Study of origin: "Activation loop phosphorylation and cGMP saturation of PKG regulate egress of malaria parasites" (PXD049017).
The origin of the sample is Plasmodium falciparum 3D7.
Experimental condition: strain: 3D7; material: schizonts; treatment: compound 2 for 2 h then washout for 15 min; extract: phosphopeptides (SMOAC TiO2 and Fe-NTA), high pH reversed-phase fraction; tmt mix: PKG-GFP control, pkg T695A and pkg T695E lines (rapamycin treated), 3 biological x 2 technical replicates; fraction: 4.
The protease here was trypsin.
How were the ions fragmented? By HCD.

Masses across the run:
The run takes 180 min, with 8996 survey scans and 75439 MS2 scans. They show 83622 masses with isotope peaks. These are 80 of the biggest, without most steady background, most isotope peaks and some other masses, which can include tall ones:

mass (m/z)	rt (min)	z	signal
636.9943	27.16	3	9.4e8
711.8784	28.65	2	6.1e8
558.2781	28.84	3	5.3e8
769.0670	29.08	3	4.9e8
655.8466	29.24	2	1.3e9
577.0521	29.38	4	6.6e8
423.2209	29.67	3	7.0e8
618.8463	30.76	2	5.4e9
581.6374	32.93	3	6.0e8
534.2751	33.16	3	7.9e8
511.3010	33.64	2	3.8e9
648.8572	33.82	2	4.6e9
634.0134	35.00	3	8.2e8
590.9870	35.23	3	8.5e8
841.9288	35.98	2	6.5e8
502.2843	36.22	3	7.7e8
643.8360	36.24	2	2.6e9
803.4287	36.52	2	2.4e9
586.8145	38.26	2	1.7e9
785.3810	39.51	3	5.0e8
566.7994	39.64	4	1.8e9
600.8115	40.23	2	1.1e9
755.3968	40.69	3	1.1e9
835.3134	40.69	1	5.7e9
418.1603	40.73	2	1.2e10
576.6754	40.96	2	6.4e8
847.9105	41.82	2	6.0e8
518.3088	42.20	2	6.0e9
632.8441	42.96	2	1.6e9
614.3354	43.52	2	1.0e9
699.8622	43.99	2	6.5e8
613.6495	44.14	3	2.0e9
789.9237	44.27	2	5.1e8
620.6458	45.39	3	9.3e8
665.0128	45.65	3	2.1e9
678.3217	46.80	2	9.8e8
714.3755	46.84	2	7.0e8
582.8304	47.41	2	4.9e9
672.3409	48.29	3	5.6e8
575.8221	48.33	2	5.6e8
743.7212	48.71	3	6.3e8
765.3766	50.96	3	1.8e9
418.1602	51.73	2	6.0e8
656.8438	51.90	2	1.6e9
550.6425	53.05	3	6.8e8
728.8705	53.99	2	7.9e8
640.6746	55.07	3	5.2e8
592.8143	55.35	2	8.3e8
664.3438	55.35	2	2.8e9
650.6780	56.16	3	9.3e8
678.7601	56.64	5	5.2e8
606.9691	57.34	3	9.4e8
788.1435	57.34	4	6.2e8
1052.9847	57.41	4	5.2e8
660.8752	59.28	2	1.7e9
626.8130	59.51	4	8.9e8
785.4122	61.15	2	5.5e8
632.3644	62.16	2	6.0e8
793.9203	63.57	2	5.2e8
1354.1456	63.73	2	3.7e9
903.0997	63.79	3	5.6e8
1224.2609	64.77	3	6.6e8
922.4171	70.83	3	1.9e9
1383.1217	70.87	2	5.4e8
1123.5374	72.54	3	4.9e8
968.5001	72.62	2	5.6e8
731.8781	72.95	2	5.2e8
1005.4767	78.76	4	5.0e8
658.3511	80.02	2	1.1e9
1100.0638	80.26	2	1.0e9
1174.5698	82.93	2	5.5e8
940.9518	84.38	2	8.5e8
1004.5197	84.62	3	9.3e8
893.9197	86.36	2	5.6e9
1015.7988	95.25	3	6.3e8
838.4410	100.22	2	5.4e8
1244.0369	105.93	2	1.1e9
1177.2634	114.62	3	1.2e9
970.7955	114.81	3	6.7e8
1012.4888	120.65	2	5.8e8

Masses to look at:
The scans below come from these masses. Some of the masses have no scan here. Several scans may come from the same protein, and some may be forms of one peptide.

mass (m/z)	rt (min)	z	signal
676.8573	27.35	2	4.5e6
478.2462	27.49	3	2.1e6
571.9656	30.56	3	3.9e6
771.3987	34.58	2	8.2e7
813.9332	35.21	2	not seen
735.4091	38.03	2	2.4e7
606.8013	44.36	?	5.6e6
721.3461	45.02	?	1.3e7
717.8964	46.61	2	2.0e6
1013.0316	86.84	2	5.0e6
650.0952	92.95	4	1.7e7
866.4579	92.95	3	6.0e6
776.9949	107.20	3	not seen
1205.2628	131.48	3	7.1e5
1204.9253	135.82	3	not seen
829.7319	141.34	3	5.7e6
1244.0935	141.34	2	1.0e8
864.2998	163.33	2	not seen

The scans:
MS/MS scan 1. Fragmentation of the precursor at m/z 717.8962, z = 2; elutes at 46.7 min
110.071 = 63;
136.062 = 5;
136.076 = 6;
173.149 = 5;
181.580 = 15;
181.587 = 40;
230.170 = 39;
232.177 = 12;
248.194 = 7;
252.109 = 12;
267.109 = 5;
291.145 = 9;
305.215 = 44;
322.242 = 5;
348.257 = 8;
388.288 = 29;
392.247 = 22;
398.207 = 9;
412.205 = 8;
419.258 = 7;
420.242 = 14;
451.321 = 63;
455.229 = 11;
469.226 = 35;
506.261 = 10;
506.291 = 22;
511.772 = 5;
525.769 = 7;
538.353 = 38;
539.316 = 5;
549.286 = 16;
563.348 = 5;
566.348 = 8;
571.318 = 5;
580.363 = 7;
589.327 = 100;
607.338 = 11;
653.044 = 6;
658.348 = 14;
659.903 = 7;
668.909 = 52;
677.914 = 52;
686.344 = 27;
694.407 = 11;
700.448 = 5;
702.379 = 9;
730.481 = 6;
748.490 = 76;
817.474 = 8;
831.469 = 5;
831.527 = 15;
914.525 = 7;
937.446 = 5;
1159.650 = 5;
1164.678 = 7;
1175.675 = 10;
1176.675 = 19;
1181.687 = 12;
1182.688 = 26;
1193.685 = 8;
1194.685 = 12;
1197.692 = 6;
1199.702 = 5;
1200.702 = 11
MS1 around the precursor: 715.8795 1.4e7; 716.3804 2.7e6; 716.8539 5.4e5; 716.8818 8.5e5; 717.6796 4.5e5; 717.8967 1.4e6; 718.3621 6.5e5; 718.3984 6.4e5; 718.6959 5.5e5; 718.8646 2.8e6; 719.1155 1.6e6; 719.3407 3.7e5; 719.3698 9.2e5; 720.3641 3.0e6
Shortlist:
1) (+304.21)-SNT(+79.97)PLSK(+304.21), probability 80%
Source protein: Deoxyribodipyrimidine photo-lyase (PF3D7_0513600, Q8I0W8), if the peptide is right
Annotated peaks:
| m/z | ion |
|---|---|
| 305.215 | cleaved tag |
| 392.247 | b1 |
| 451.321 | y1 |
| 506.291 | b2 |
| 538.353 | y2 |
| 589.327 | b3-H3PO4 |
| 668.909 | prec-H3PO4²⁺ |
| 730.481 | y4-H2O |
| 748.490 | y4 |
| 831.527 | y5-H3PO4 |

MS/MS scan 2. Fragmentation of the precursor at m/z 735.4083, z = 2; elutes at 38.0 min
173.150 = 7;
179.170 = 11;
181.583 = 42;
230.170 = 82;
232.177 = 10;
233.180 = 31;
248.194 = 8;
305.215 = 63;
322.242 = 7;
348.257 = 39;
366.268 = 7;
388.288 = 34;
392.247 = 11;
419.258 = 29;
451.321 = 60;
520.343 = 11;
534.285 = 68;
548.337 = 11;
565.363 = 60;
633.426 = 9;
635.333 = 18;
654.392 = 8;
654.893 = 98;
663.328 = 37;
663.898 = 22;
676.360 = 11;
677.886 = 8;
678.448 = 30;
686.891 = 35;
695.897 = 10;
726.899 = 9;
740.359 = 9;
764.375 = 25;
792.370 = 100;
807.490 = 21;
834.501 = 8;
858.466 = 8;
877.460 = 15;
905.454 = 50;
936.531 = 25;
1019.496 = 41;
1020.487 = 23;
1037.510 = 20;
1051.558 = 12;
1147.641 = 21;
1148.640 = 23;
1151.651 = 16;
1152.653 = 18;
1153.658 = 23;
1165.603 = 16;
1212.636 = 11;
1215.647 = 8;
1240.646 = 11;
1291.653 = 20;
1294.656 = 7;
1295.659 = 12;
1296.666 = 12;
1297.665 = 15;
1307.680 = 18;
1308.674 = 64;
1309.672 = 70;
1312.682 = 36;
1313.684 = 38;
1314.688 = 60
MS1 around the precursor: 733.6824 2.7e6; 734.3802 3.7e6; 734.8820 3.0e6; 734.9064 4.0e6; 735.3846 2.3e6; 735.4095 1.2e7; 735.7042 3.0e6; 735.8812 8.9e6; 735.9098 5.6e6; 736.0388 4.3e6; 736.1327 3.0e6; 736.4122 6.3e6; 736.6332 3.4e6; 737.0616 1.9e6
Shortlist:
1) (+304.21)-NDEELNK(+304.21), probability 85%
2) (+304.21)-NDEEINK(+304.21), probability 10%
Source protein: Histone H2A (P40282)
Annotated peaks, taking the likeliest candidate:
| m/z | ion |
|---|---|
| 305.215 | cleaved tag |
| 419.258 | b1 |
| 451.321 | y1 |
| 534.285 | b2 |
| 548.337 | y2-NH3 |
| 565.363 | y2 |
| 635.333 | a3 |
| 663.328 | b3 |
| 678.448 | y3 |
| 726.899 | prec-NH3²⁺ |
| 764.375 | a4 |
| 792.370 | b4 |
| 807.490 | y4 |
| 877.460 | a5 |
| 905.454 | b5 |
| 936.531 | y5 |
| 1019.496 | b6 |
| 1051.558 | y6 |

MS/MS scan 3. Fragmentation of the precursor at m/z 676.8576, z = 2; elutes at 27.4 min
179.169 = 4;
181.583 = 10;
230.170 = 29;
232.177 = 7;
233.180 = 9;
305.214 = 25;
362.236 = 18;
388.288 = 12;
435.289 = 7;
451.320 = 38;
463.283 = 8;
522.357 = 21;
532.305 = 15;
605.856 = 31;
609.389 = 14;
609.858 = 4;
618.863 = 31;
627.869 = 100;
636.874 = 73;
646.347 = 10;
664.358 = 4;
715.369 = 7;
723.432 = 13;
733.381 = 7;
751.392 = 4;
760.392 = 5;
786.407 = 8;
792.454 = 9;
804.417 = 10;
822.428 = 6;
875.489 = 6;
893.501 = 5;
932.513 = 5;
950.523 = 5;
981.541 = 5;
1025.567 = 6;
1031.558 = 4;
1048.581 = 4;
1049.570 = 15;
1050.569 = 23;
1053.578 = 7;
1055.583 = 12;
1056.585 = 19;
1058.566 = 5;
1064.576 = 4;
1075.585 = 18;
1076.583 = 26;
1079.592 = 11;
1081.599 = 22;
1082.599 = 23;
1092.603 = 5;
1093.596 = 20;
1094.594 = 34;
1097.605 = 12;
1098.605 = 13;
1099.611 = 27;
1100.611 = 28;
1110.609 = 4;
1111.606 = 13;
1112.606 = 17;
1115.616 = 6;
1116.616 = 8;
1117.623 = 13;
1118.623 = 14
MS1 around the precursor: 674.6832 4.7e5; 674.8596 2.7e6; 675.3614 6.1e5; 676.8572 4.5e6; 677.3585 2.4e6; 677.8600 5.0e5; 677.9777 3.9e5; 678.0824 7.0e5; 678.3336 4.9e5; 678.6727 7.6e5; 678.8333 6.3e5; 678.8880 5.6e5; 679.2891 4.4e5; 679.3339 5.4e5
Shortlist:
1) (+304.21)-GTS(+79.97)NSAK(+304.21), probability 95%
Source protein: Histone H2A (P40282)
Annotated peaks:
| m/z | ion |
|---|---|
| 305.214 | cleaved tag |
| 362.236 | b1 |
| 435.289 | a2 |
| 451.320 | y1 |
| 463.283 | b2 |
| 522.357 | y2 |
| 532.305 | b3-H3PO4 |
| 609.389 | y3 |
| 627.869 | prec-H3PO4²⁺ |
| 646.347 | b4-H3PO4 |
| 723.432 | y4 |
| 733.381 | b5-H3PO4 |
| 792.454 | y5-H3PO4 |
| 804.417 | b6-H3PO4 |
| 893.501 | y6-H3PO4 |

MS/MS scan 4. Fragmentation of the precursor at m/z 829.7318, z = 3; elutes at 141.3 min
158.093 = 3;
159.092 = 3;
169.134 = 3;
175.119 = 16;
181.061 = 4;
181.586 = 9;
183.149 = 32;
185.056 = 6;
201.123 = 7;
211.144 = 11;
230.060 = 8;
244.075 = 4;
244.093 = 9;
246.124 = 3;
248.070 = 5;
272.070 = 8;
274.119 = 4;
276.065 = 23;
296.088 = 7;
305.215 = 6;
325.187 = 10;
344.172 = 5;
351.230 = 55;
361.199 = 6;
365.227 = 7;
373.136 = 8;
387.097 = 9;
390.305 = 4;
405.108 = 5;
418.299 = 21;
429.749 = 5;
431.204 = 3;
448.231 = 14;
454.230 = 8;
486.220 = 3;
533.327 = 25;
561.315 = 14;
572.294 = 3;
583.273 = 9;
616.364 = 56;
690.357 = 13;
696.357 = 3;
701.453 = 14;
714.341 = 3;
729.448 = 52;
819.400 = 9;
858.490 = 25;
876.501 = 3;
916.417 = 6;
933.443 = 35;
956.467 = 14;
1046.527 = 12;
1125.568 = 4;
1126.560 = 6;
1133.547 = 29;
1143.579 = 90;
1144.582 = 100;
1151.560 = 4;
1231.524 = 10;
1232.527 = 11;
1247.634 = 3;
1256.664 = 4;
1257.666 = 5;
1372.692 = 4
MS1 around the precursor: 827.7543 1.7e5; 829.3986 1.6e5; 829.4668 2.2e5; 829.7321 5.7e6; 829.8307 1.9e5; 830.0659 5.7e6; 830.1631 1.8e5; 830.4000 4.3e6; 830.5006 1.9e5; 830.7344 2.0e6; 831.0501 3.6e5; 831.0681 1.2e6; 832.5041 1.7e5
Shortlist:
1) (+304.21)-LDT(+79.97)IEC(+57.02)DIPINEELSWR, probability 99%
Source protein: Hexokinase (HK, Q02155)
Annotated peaks:
| m/z | ion |
|---|---|
| 158.093 | y1-NH3 |
| 159.092 | imm(W) |
| 175.119 | y1 |
| 183.149 | internal-IP-CO |
| 201.123 | internal-LS |
| 211.144 | internal-IP |
| 244.093 | internal-NE |
| 246.124 | internal-SW-CO |
| 248.070 | internal-C(+57.02)D-CO |
| 274.119 | internal-SW |
| 276.065 | internal-C(+57.02)D |
| 305.215 | cleaved tag |
| 325.187 | internal-PIN |
| 344.172 | y2-NH3 |
| 361.199 | y2 |
| 373.136 | internal-NEE |
| 387.097 | internal-EC(+57.02)D-H2O |
| 390.305 | a1 |
| 405.108 | internal-EC(+57.02)D |
| 418.299 | b1 |
| 431.204 | y3-NH3 |
| 448.231 | y3 |
| 454.230 | internal-PINE |
| 486.220 | internal-INEE |
| 533.327 | b2 |
| 561.315 | y4 |
| 572.294 | y9²⁺ |
| 583.273 | internal-PINEE |
| 616.364 | b3-H3PO4 |
| 690.357 | y5 |
| 696.357 | internal-PINEEL |
| 714.341 | b3 |
| 729.448 | b4-H3PO4 |
| 819.400 | y6 |
| 858.490 | b5-H3PO4 |
| 916.417 | y7-NH3 |
| 933.443 | y7 |
| 956.467 | b5 |
| 1046.527 | y8 |
| 1125.568 | y9-H2O |
| 1126.560 | y9-NH3 |
| 1133.547 | b7-H3PO4 |
| 1143.579 | y9 |
| 1144.582 | y9 M+1 |
| 1231.524 | b7 |
| 1232.527 | b7 M+1 |
| 1256.664 | y10 |
| 1257.666 | y10 M+1 |

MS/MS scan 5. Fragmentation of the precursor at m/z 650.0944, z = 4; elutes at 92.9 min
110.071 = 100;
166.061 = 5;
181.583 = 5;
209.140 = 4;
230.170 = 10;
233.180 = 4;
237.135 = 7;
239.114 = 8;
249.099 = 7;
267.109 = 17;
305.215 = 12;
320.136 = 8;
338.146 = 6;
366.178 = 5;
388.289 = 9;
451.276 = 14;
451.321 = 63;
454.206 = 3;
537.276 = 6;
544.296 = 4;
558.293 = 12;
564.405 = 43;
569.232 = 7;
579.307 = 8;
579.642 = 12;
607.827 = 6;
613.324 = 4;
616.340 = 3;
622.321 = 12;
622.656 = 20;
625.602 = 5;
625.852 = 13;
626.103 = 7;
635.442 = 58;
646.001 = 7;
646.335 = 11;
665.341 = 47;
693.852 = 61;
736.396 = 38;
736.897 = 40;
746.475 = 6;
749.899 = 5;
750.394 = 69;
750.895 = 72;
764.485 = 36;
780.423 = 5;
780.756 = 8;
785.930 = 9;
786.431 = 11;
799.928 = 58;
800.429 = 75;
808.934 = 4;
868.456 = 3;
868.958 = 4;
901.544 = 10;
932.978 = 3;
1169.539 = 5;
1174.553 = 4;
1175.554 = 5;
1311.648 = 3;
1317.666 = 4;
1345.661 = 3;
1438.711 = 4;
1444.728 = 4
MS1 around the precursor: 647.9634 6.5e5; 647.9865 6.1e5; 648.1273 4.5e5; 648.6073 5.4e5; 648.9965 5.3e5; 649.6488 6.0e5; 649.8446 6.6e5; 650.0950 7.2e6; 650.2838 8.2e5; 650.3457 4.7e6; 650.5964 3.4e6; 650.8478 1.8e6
Shortlist:
1) (+42.01)-AS(+79.97)DRDNK(+304.21)VDGIVHEALK(+304.21), probability 99%
Source protein: Deoxyribodipyrimidine photo-lyase (PF3D7_0513600, Q8I0W8)
Annotated peaks:
| m/z | ion |
|---|---|
| 110.071 | imm(H) |
| 209.140 | internal-VH-CO |
| 237.135 | internal-VH |
| 239.114 | internal-HE-CO |
| 249.099 | internal-HE-H2O |
| 267.109 | internal-HE |
| 305.215 | cleaved tag |
| 320.136 | internal-HEA-H2O |
| 338.146 | internal-HEA |
| 366.178 | internal-VHE |
| 451.276 | y5²⁺ |
| 451.321 | y1 |
| 454.206 | b4-H3PO4 |
| 558.293 | b7-H3PO4²⁺ |
| 564.405 | y2 |
| 569.232 | b5-H3PO4 |
| 607.827 | b8-H3PO4²⁺ |
| 625.602 | prec-H3PO4⁴⁺ |
| 625.852 | prec-H3PO4⁴⁺ M+1 |
| 626.103 | prec-H3PO4⁴⁺ M+2 |
| 635.442 | y3 |
| 665.341 | b9-H3PO4²⁺ |
| 693.852 | b10-H3PO4²⁺ |
| 746.475 | y4-H2O |
| 750.394 | b11-H3PO4²⁺ |
| 750.895 | b11-H3PO4²⁺ M+1 |
| 764.485 | y4 |
| 799.928 | b12-H3PO4²⁺ |
| 800.429 | b12-H3PO4²⁺ M+1 |
| 868.456 | b13-H3PO4²⁺ |
| 868.958 | b13-H3PO4²⁺ M+1 |
| 901.544 | y5 |
| 932.978 | b14-H3PO4²⁺ |

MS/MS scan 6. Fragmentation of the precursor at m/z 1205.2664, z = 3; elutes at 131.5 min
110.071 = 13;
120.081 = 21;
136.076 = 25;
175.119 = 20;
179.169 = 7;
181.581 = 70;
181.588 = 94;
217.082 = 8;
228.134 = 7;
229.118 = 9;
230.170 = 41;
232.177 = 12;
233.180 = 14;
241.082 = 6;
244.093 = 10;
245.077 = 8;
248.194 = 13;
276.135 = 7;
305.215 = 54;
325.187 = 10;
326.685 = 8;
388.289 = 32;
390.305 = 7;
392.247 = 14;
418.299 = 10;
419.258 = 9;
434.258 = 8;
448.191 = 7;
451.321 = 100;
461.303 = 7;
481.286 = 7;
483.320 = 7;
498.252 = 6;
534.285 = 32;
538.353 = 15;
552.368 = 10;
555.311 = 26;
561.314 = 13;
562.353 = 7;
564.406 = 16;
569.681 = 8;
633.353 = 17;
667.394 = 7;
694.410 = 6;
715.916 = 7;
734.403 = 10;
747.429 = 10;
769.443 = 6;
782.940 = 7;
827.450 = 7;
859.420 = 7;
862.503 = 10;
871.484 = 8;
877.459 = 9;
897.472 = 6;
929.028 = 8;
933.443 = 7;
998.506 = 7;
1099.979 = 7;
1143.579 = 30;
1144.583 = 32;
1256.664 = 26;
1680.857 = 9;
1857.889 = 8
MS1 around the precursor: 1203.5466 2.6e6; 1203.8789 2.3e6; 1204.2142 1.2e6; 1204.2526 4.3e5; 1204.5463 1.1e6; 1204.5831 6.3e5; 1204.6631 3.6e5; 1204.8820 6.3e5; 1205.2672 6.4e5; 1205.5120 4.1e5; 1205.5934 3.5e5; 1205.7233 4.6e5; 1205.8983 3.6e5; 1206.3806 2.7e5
Shortlist:
1) (+304.21)-NDVTYTK(+304.21)LDT(+79.97)IEC(+57.02)DIPINEELSWR picked at isotope +1, probability 95%
Source protein: Hexokinase (HK, Q02155)
Annotated peaks:
| m/z | ion |
|---|---|
| 136.076 | imm(Y) |
| 175.119 | y1 |
| 305.215 | cleaved tag |
| 325.187 | internal-PIN |
| 419.258 | b1 |
| 534.285 | b2 |
| 561.314 | y4 |
| 633.353 | b3 |
| 715.916 | b7²⁺ |
| 734.403 | b4 |
| 871.484 | b10-H3PO4²⁺ |
| 897.472 | b5 |
| 933.443 | y7 |
| 998.506 | b6 |
| 1143.579 | y9 |
| 1144.583 | y9 M+1 |
| 1256.664 | y10 |

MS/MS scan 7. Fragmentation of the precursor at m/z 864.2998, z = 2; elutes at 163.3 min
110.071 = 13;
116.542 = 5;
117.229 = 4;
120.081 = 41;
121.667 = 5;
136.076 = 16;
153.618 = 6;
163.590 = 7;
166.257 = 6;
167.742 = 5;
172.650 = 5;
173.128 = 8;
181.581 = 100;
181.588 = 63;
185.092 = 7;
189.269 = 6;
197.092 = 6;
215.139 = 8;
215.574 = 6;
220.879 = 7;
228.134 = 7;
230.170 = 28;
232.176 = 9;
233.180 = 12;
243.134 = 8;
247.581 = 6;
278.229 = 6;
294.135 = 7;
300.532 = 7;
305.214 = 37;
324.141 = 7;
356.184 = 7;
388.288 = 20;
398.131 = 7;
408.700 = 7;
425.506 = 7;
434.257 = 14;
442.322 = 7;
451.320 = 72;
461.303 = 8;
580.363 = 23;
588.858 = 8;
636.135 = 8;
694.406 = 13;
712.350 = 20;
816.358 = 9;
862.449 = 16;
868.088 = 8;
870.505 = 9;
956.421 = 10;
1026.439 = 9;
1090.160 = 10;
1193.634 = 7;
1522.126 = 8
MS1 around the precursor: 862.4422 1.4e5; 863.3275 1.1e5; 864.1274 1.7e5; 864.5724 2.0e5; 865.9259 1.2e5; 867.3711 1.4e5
Shortlist: unidentified

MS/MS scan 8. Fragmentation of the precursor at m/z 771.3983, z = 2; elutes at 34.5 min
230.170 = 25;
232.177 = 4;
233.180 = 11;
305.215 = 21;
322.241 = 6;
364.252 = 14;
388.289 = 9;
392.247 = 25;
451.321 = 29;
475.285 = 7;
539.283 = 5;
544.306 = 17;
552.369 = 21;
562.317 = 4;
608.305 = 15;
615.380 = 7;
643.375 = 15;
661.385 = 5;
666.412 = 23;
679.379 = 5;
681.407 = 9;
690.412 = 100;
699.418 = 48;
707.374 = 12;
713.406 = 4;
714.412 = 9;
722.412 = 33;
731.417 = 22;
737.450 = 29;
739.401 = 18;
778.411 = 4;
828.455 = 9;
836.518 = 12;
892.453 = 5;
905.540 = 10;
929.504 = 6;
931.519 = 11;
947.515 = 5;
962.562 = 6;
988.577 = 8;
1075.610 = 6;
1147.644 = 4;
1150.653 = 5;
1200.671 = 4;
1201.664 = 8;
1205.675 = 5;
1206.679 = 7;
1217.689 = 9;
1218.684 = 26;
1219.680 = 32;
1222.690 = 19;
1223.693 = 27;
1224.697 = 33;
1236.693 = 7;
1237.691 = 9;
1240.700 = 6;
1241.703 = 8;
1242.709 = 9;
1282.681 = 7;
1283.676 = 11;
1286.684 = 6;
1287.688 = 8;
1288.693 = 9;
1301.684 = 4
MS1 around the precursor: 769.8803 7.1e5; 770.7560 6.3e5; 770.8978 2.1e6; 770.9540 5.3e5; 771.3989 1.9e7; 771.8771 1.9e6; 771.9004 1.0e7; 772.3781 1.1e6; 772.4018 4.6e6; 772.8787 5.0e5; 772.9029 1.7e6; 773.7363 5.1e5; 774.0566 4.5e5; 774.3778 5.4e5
Shortlist:
1) (+304.21)-SM(+15.99)S(+79.97)VANTK(+304.21), probability 98%
Source protein: EMP1-trafficking protein (PF3D7_0730900, Q8IBF2)
Annotated peaks:
| m/z | ion |
|---|---|
| 305.215 | cleaved tag |
| 364.252 | a1 |
| 392.247 | b1 |
| 451.321 | y1 |
| 475.285 | b2-CH4SO |
| 539.283 | b2 |
| 552.369 | y2 |
| 608.305 | b3-H3PO4 |
| 666.412 | y3 |
| 707.374 | b4-H3PO4 |
| 722.412 | prec-H3PO4²⁺ |
| 737.450 | y4 |
| 739.401 | prec-CH4SO²⁺ |
| 778.411 | b5-H3PO4 |
| 836.518 | y5 |
| 892.453 | b6-H3PO4 |
| 905.540 | y6-H3PO4 |

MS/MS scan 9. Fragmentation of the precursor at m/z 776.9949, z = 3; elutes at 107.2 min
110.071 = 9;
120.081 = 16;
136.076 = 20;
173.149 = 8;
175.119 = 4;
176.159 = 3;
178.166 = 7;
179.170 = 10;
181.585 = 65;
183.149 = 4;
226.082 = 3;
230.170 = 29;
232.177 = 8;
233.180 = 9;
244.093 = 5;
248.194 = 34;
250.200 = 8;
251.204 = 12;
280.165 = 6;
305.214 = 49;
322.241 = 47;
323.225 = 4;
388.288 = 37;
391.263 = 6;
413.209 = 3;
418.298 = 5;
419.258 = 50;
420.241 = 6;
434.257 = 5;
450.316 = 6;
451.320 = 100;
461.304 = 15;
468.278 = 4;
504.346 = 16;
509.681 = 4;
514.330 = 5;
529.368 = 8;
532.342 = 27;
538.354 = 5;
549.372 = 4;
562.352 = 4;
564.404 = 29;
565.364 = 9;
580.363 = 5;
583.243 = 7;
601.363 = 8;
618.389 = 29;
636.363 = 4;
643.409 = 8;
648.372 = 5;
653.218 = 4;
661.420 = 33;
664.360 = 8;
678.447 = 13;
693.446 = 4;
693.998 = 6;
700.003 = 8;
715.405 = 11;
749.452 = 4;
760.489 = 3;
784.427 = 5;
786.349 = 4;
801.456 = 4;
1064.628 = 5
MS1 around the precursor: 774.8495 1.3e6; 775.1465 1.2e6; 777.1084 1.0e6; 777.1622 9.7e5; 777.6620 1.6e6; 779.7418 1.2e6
Shortlist: none found

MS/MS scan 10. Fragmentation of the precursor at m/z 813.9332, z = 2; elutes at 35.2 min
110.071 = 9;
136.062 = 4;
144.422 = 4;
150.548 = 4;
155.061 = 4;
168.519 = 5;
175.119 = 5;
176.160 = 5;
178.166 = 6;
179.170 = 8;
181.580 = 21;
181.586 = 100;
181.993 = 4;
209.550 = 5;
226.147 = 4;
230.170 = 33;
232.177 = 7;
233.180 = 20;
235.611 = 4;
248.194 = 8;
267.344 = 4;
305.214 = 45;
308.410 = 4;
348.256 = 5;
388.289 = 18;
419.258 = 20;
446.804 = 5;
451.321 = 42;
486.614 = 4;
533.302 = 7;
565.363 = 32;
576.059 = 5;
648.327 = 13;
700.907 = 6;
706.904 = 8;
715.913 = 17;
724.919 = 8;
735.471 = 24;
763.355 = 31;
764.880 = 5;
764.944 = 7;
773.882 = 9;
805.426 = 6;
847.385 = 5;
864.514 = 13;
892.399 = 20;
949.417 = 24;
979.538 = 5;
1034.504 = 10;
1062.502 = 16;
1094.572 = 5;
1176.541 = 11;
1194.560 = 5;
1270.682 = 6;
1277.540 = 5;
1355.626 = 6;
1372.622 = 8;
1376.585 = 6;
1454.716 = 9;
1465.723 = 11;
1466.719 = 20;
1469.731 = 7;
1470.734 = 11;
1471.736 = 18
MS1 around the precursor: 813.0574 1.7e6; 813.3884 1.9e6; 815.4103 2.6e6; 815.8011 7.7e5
Shortlist:
1) (+304.21)-NNDDEGINK(+304.21), probability 99%
Source protein: EMP1-trafficking protein (PF3D7_0730900, Q8IBF2)
Annotated peaks:
| m/z | ion |
|---|---|
| 305.214 | cleaved tag |
| 419.258 | b1 |
| 451.321 | y1 |
| 533.302 | b2 |
| 565.363 | y2 |
| 648.327 | b3 |
| 735.471 | y4 |
| 763.355 | b4 |
| 805.426 | prec-NH3²⁺ |
| 864.514 | y5 |
| 892.399 | b5 |
| 949.417 | b6 |
| 979.538 | y6 |
| 1034.504 | a7 |
| 1062.502 | b7 |
| 1094.572 | y7 |
| 1176.541 | b8 |

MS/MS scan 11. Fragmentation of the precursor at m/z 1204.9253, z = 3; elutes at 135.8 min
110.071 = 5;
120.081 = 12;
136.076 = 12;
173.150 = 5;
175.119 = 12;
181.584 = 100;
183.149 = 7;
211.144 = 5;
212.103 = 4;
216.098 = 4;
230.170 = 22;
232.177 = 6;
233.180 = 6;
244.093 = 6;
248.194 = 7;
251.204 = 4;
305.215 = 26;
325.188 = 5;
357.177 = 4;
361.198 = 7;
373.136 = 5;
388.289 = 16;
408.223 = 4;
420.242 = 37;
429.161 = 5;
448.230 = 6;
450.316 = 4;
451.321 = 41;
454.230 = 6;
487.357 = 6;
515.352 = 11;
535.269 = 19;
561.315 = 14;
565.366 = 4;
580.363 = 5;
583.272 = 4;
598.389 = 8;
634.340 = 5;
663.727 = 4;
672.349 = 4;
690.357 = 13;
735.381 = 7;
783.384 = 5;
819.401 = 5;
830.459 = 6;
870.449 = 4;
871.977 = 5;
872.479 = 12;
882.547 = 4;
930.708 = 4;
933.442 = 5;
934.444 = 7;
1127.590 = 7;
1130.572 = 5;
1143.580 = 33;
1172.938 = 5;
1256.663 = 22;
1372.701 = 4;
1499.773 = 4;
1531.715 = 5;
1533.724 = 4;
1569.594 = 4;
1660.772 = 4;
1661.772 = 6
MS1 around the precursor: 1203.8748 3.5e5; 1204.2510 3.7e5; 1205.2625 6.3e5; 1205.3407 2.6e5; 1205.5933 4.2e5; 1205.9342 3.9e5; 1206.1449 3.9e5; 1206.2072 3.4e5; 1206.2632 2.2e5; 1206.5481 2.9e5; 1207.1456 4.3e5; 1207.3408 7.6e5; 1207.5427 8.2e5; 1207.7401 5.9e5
Shortlist:
1) (+304.21)-NDVTY(+79.97)TK(+304.21)LDTIEC(+57.02)DIPINEELSWR, probability 35%
2) (+304.21)-NDVT(+79.97)YTK(+304.21)LDTIEC(+57.02)DIPINEELSWR, probability 30%
3) (+304.21)-NDVTYTK(+304.21)LDT(+79.97)IEC(+57.02)DIPINEELSWR, probability 10%
4) (+304.21)-NDVTYT(+79.97)K(+304.21)LDTIEC(+57.02)DIPINEELSWR, probability 10%
Source protein: Hexokinase (HK, Q02155)
Annotated peaks, taking the likeliest candidate:
| m/z | ion |
|---|---|
| 136.076 | imm(Y) |
| 175.119 | y1 |
| 305.215 | cleaved tag |
| 325.188 | internal-PIN |
| 357.177 | internal-INE |
| 361.198 | y2 |
| 373.136 | internal-NEE |
| 448.230 | y3 |
| 454.230 | internal-PINE |
| 561.315 | y4 |
| 583.272 | internal-PINEE |
| 672.349 | y5-H2O |
| 690.357 | y5 |
| 819.401 | y6 |
| 933.442 | y7 |
| 1143.580 | y9 |
| 1256.663 | y10 |
| 1531.715 | y12 |
| 1660.772 | y13 |
| 1661.772 | y13 M+1 |

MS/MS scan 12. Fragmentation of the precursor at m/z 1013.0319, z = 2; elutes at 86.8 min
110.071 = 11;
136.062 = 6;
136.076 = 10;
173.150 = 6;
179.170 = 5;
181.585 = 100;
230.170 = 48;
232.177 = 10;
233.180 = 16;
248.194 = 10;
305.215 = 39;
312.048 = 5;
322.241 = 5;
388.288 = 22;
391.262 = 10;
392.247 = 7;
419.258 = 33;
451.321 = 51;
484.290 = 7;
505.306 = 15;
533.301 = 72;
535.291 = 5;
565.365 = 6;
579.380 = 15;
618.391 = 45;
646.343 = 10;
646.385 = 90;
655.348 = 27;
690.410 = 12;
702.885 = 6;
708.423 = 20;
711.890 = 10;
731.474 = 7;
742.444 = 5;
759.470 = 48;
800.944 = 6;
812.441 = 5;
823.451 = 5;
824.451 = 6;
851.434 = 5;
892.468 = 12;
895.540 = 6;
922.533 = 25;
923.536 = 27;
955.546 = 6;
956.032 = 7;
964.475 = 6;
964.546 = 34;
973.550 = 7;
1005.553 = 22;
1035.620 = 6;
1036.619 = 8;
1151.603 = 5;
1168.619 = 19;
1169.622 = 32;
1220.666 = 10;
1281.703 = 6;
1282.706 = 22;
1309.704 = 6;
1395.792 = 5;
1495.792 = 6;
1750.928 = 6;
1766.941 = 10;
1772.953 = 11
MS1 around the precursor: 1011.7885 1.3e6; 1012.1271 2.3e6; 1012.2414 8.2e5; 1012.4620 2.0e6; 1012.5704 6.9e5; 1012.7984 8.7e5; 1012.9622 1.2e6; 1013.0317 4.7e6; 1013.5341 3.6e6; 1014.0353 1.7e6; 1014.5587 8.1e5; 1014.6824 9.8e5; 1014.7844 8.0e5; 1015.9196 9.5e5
Shortlist:
1) (+304.21)-NNIIYIS(+79.97)DEQK(+304.21), probability 99%
Source protein: DNA repair protein RAD2, putative (PF3D7_0206000, O96154)
Annotated peaks:
| m/z | ion |
|---|---|
| 136.076 | imm(Y) |
| 305.215 | cleaved tag |
| 391.262 | a1 |
| 419.258 | b1 |
| 451.321 | y1 |
| 505.306 | a2 |
| 533.301 | b2 |
| 579.380 | y2 |
| 618.391 | a3 |
| 646.385 | b3 |
| 690.410 | y3-H2O |
| 708.423 | y3 |
| 731.474 | a4 |
| 742.444 | b4-NH3 |
| 759.470 | b4 |
| 823.451 | y4 |
| 892.468 | y5-H3PO4 |
| 922.533 | b5 |
| 923.536 | b5 M+1 |
| 1005.553 | y6-H3PO4 |
| 1035.620 | b6 |
| 1168.619 | y7-H3PO4 |
| 1281.703 | y8-H3PO4 |

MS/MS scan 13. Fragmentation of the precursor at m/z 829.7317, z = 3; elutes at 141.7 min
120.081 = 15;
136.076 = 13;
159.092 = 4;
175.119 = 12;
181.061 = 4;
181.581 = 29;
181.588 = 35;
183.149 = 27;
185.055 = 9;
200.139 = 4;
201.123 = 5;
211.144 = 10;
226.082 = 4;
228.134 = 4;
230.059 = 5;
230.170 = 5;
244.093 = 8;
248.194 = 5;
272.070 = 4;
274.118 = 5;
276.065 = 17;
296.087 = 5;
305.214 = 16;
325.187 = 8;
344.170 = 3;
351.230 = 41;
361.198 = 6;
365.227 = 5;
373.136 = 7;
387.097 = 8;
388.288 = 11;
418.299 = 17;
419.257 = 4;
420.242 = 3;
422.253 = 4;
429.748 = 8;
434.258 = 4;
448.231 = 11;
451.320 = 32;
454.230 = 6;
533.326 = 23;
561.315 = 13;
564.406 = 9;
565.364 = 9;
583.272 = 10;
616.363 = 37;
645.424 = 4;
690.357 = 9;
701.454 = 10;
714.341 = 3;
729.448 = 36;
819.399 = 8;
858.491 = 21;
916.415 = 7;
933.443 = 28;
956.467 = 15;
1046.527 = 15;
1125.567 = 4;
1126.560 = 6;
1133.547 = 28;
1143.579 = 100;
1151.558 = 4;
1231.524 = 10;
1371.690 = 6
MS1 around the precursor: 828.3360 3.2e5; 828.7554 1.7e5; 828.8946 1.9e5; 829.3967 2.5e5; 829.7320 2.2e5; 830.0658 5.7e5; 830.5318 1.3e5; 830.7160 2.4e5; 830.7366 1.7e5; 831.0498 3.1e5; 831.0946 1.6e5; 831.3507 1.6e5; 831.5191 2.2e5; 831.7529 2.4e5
The same precursor as scan 4 and at about the same time. Recurring here: scan 4's y2, y3, y4, y5, y6, y7, y8 and y9.
Shortlist:
1) (+304.21)-LDT(+79.97)IEC(+57.02)DIPINEELSWR, probability 99%
Source protein: Hexokinase (HK, Q02155)
Annotated peaks:
| m/z | ion |
|---|---|
| 159.092 | imm(W) |
| 175.119 | y1 |
| 183.149 | internal-IP-CO |
| 200.139 | internal-IN-CO |
| 201.123 | internal-LS |
| 211.144 | internal-IP |
| 226.082 | internal-NE-H2O |
| 228.134 | internal-IN |
| 244.093 | internal-NE |
| 274.118 | internal-SW |
| 276.065 | internal-C(+57.02)D |
| 305.214 | cleaved tag |
| 325.187 | internal-PIN |
| 344.170 | y2-NH3 |
| 361.198 | y2 |
| 373.136 | internal-NEE |
| 418.299 | b1 |
| 448.231 | y3 |
| 454.230 | internal-PINE |
| 533.326 | b2 |
| 561.315 | y4 |
| 583.272 | internal-PINEE |
| 616.363 | b3-H3PO4 |
| 690.357 | y5 |
| 714.341 | b3 |
| 729.448 | b4-H3PO4 |
| 819.399 | y6 |
| 858.491 | b5-H3PO4 |
| 916.415 | y7-NH3 |
| 933.443 | y7 |
| 956.467 | b5 |
| 1046.527 | y8 |
| 1125.567 | y9-H2O |
| 1126.560 | y9-NH3 |
| 1133.547 | b7-H3PO4 |
| 1143.579 | y9 |
| 1231.524 | b7 |
| 1371.690 | y11 |

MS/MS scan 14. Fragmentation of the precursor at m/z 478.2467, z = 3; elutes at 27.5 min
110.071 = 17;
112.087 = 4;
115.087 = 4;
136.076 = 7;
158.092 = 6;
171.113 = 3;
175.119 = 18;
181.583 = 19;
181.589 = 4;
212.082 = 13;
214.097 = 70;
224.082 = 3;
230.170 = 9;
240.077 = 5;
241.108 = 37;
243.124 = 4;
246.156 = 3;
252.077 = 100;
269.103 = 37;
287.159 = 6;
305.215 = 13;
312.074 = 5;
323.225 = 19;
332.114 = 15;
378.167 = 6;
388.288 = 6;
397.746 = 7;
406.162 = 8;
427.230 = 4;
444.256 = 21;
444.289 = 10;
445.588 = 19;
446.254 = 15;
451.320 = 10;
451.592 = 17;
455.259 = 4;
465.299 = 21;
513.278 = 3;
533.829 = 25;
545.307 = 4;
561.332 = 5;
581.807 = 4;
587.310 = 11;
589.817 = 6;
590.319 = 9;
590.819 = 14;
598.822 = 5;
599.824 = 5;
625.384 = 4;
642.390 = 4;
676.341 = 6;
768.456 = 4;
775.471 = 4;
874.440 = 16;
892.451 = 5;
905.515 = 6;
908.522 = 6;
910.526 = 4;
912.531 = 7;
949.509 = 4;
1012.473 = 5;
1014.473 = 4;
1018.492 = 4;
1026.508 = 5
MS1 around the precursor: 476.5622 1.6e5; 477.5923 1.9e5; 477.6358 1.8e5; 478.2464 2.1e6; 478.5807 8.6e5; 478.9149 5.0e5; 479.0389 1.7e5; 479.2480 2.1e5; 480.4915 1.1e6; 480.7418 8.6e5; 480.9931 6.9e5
Shortlist:
1) (+304.21)-RPTYS(+79.97)PTAR, probability 99%
Source protein: Acylated pleckstrin-homology domain-containing protein, putative (PF3D7_0414600, Q8I1U2)
Annotated peaks:
| m/z | ion |
|---|---|
| 112.087 | imm(R-NH3) |
| 136.076 | imm(Y) |
| 158.092 | y1-NH3 |
| 175.119 | y1 |
| 246.156 | y2 |
| 305.215 | cleaved tag |
| 427.230 | y4-NH3 |
| 444.256 | y4 |
| 445.588 | prec-H3PO4³⁺ |
| 446.254 | b5-H3PO4²⁺ |
| 513.278 | y5-H3PO4 |
| 545.307 | b7-H3PO4²⁺ |
| 642.390 | b3-NH3 |
| 676.341 | y6-H3PO4 |
| 874.440 | y8-H3PO4 |

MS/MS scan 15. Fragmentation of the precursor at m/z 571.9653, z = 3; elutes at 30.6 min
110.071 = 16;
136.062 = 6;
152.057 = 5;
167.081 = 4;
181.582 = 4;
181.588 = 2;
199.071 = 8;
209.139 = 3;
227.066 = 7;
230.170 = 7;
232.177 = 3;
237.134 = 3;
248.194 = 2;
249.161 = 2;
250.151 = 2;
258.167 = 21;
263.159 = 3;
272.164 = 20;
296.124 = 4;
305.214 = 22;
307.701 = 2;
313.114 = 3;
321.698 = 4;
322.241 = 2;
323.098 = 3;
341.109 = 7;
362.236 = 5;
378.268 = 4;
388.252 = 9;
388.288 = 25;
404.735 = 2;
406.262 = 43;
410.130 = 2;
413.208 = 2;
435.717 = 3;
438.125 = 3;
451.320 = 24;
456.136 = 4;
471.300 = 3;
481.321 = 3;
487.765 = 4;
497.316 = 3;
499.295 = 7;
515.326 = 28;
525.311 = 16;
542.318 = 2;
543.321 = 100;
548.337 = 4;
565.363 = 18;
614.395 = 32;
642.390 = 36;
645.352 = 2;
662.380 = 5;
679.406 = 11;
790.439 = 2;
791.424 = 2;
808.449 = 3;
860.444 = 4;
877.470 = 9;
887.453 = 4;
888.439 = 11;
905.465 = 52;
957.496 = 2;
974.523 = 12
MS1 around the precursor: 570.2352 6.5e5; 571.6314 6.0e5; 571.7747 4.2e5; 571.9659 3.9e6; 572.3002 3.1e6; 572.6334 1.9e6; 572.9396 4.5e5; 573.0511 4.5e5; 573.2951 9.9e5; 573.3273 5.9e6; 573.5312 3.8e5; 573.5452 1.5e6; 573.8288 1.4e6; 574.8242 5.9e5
Shortlist:
1) (+304.21)-THVPS(+79.97)ENNK(+304.21), probability 99%
Source protein: Deoxyribodipyrimidine photo-lyase (PF3D7_0513600, Q8I0W8)
Annotated peaks:
| m/z | ion |
|---|---|
| 110.071 | imm(H) |
| 209.139 | internal-HV-CO |
| 237.134 | internal-HV |
| 263.159 | b2-H2O²⁺ |
| 272.164 | b2²⁺ |
| 305.214 | cleaved tag |
| 321.698 | b3²⁺ |
| 378.268 | a1 |
| 406.262 | b1 |
| 451.320 | y1 |
| 487.765 | y6-H3PO4²⁺ |
| 515.326 | a2 |
| 525.311 | b2-H2O |
| 543.321 | b2 |
| 548.337 | y2-NH3 |
| 565.363 | y2 |
| 614.395 | a3 |
| 642.390 | b3 |
| 662.380 | y3-NH3 |
| 679.406 | y3 |
| 790.439 | y4-H2O |
| 791.424 | y4-NH3 |
| 808.449 | y4 |
| 877.470 | y5-H3PO4 |
| 974.523 | y6-H3PO4 |

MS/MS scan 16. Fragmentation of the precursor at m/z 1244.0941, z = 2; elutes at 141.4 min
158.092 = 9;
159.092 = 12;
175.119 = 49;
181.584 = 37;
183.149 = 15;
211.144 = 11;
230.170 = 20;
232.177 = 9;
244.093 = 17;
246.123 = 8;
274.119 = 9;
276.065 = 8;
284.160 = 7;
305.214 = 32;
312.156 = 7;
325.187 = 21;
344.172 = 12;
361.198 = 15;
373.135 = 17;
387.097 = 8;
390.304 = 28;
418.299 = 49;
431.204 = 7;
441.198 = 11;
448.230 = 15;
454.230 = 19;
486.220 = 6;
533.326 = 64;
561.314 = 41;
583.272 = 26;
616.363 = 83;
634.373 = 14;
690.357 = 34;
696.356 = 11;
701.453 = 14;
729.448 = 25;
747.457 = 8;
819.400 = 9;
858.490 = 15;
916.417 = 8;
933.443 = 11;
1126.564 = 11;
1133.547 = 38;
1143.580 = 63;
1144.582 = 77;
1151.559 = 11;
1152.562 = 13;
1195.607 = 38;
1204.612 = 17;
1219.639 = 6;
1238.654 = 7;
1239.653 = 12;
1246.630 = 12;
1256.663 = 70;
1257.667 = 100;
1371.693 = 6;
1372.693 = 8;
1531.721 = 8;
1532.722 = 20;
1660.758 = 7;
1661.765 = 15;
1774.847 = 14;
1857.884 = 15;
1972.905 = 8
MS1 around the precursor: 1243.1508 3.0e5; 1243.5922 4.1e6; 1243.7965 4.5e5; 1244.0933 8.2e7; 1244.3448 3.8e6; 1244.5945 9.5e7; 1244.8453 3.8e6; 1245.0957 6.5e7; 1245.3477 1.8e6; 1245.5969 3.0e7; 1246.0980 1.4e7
The same neutral mass as scan 4, in a different charge state and at about the same time. The peaks in common include that scan's y2, y3, y4, y5, y6, y7, y9 and y10.
Shortlist:
1) (+304.21)-LDT(+79.97)IEC(+57.02)DIPINEELSWR, probability 99%
Source protein: Hexokinase (HK, Q02155)
Annotated peaks:
| m/z | ion |
|---|---|
| 158.092 | y1-NH3 |
| 159.092 | imm(W) |
| 175.119 | y1 |
| 183.149 | internal-IP-CO |
| 211.144 | internal-IP |
| 244.093 | internal-NE |
| 246.123 | internal-SW-CO |
| 274.119 | internal-SW |
| 276.065 | internal-C(+57.02)D |
| 305.214 | cleaved tag |
| 325.187 | internal-PIN |
| 344.172 | y2-NH3 |
| 361.198 | y2 |
| 373.135 | internal-NEE |
| 390.304 | a1 |
| 418.299 | b1 |
| 431.204 | y3-NH3 |
| 448.230 | y3 |
| 454.230 | internal-PINE |
| 486.220 | internal-INEE |
| 533.326 | b2 |
| 561.314 | y4 |
| 583.272 | internal-PINEE |
| 616.363 | b3-H3PO4 |
| 690.357 | y5 |
| 696.356 | internal-PINEEL |
| 729.448 | b4-H3PO4 |
| 819.400 | y6 |
| 858.490 | b5-H3PO4 |
| 916.417 | y7-NH3 |
| 933.443 | y7 |
| 1133.547 | b7-H3PO4 |
| 1143.580 | y9 |
| 1144.582 | y9 M+1 |
| 1238.654 | y10-H2O |
| 1246.630 | b8-H3PO4 |
| 1256.663 | y10 |
| 1257.667 | y10 M+1 |
| 1371.693 | y11 |
| 1372.693 | y11 M+1 |
| 1531.721 | y12 |
| 1660.758 | y13 |

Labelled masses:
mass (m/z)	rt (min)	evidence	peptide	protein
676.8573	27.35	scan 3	(+304.21)-GTS(+79.97)NSAK(+304.21)	Histone H2A (P40282)
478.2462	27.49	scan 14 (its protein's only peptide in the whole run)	(+304.21)-RPTYS(+79.97)PTAR	Acylated pleckstrin-homology domain-containing protein, putative (Q8I1U2) (rests on one peptide)
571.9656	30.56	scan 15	(+304.21)-THVPS(+79.97)ENNK(+304.21)	Deoxyribodipyrimidine photo-lyase (Q8I0W8)
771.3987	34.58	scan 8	(+304.21)-SM(+15.99)S(+79.97)VANTK(+304.21)	EMP1-trafficking protein (Q8IBF2)
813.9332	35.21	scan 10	(+304.21)-NNDDEGINK(+304.21)	EMP1-trafficking protein (Q8IBF2)
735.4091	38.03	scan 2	(+304.21)-NDEELNK(+304.21)	Histone H2A (P40282)
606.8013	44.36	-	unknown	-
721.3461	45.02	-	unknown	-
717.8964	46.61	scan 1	(+304.21)-SNT(+79.97)PLSK(+304.21) (uncertain)	Deoxyribodipyrimidine photo-lyase (Q8I0W8), if the peptide is right
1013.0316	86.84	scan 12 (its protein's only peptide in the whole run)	(+304.21)-NNIIYIS(+79.97)DEQK(+304.21)	DNA repair protein RAD2, putative (O96154) (rests on one peptide)
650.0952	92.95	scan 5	(+42.01)-AS(+79.97)DRDNK(+304.21)VDGIVHEALK(+304.21)	Deoxyribodipyrimidine photo-lyase (Q8I0W8)
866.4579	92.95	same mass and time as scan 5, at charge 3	(+42.01)-AS(+79.97)DRDNK(+304.21)VDGIVHEALK(+304.21)	Deoxyribodipyrimidine photo-lyase (Q8I0W8)
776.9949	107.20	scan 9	unknown	-
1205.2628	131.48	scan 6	(+304.21)-NDVTYTK(+304.21)LDT(+79.97)IEC(+57.02)DIPINEELSWR picked at isotope +1	HK
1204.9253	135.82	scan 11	(+304.21)-NDVTY(+79.97)TK(+304.21)LDTIEC(+57.02)DIPINEELSWR (site uncertain)	HK
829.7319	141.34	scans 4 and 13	(+304.21)-LDT(+79.97)IEC(+57.02)DIPINEELSWR	HK
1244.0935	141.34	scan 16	(+304.21)-LDT(+79.97)IEC(+57.02)DIPINEELSWR	HK
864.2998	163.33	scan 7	unknown	-

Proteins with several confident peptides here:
- Scans 2 and 3: 2 peptides of Histone H2A (P40282). These scans cover residues 15-21 and 90-96 of its 132 residues.
- Scans 4, 6, 11, 13 and 16: 2 peptides of Hexokinase (HK, Q02155). These scans cover residues 9-32 of its 493 residues.
- Scans 5 and 15: 2 peptides of Deoxyribodipyrimidine photo-lyase (PF3D7_0513600, Q8I0W8). These scans cover residues 2-18 and 435-443 of its 1113 residues. Scan 1 may belong here too.
- Scans 8 and 10: 2 peptides of EMP1-trafficking protein (PF3D7_0730900, Q8IBF2). These scans cover residues 511-519 and 1089-1096 of its 2110 residues.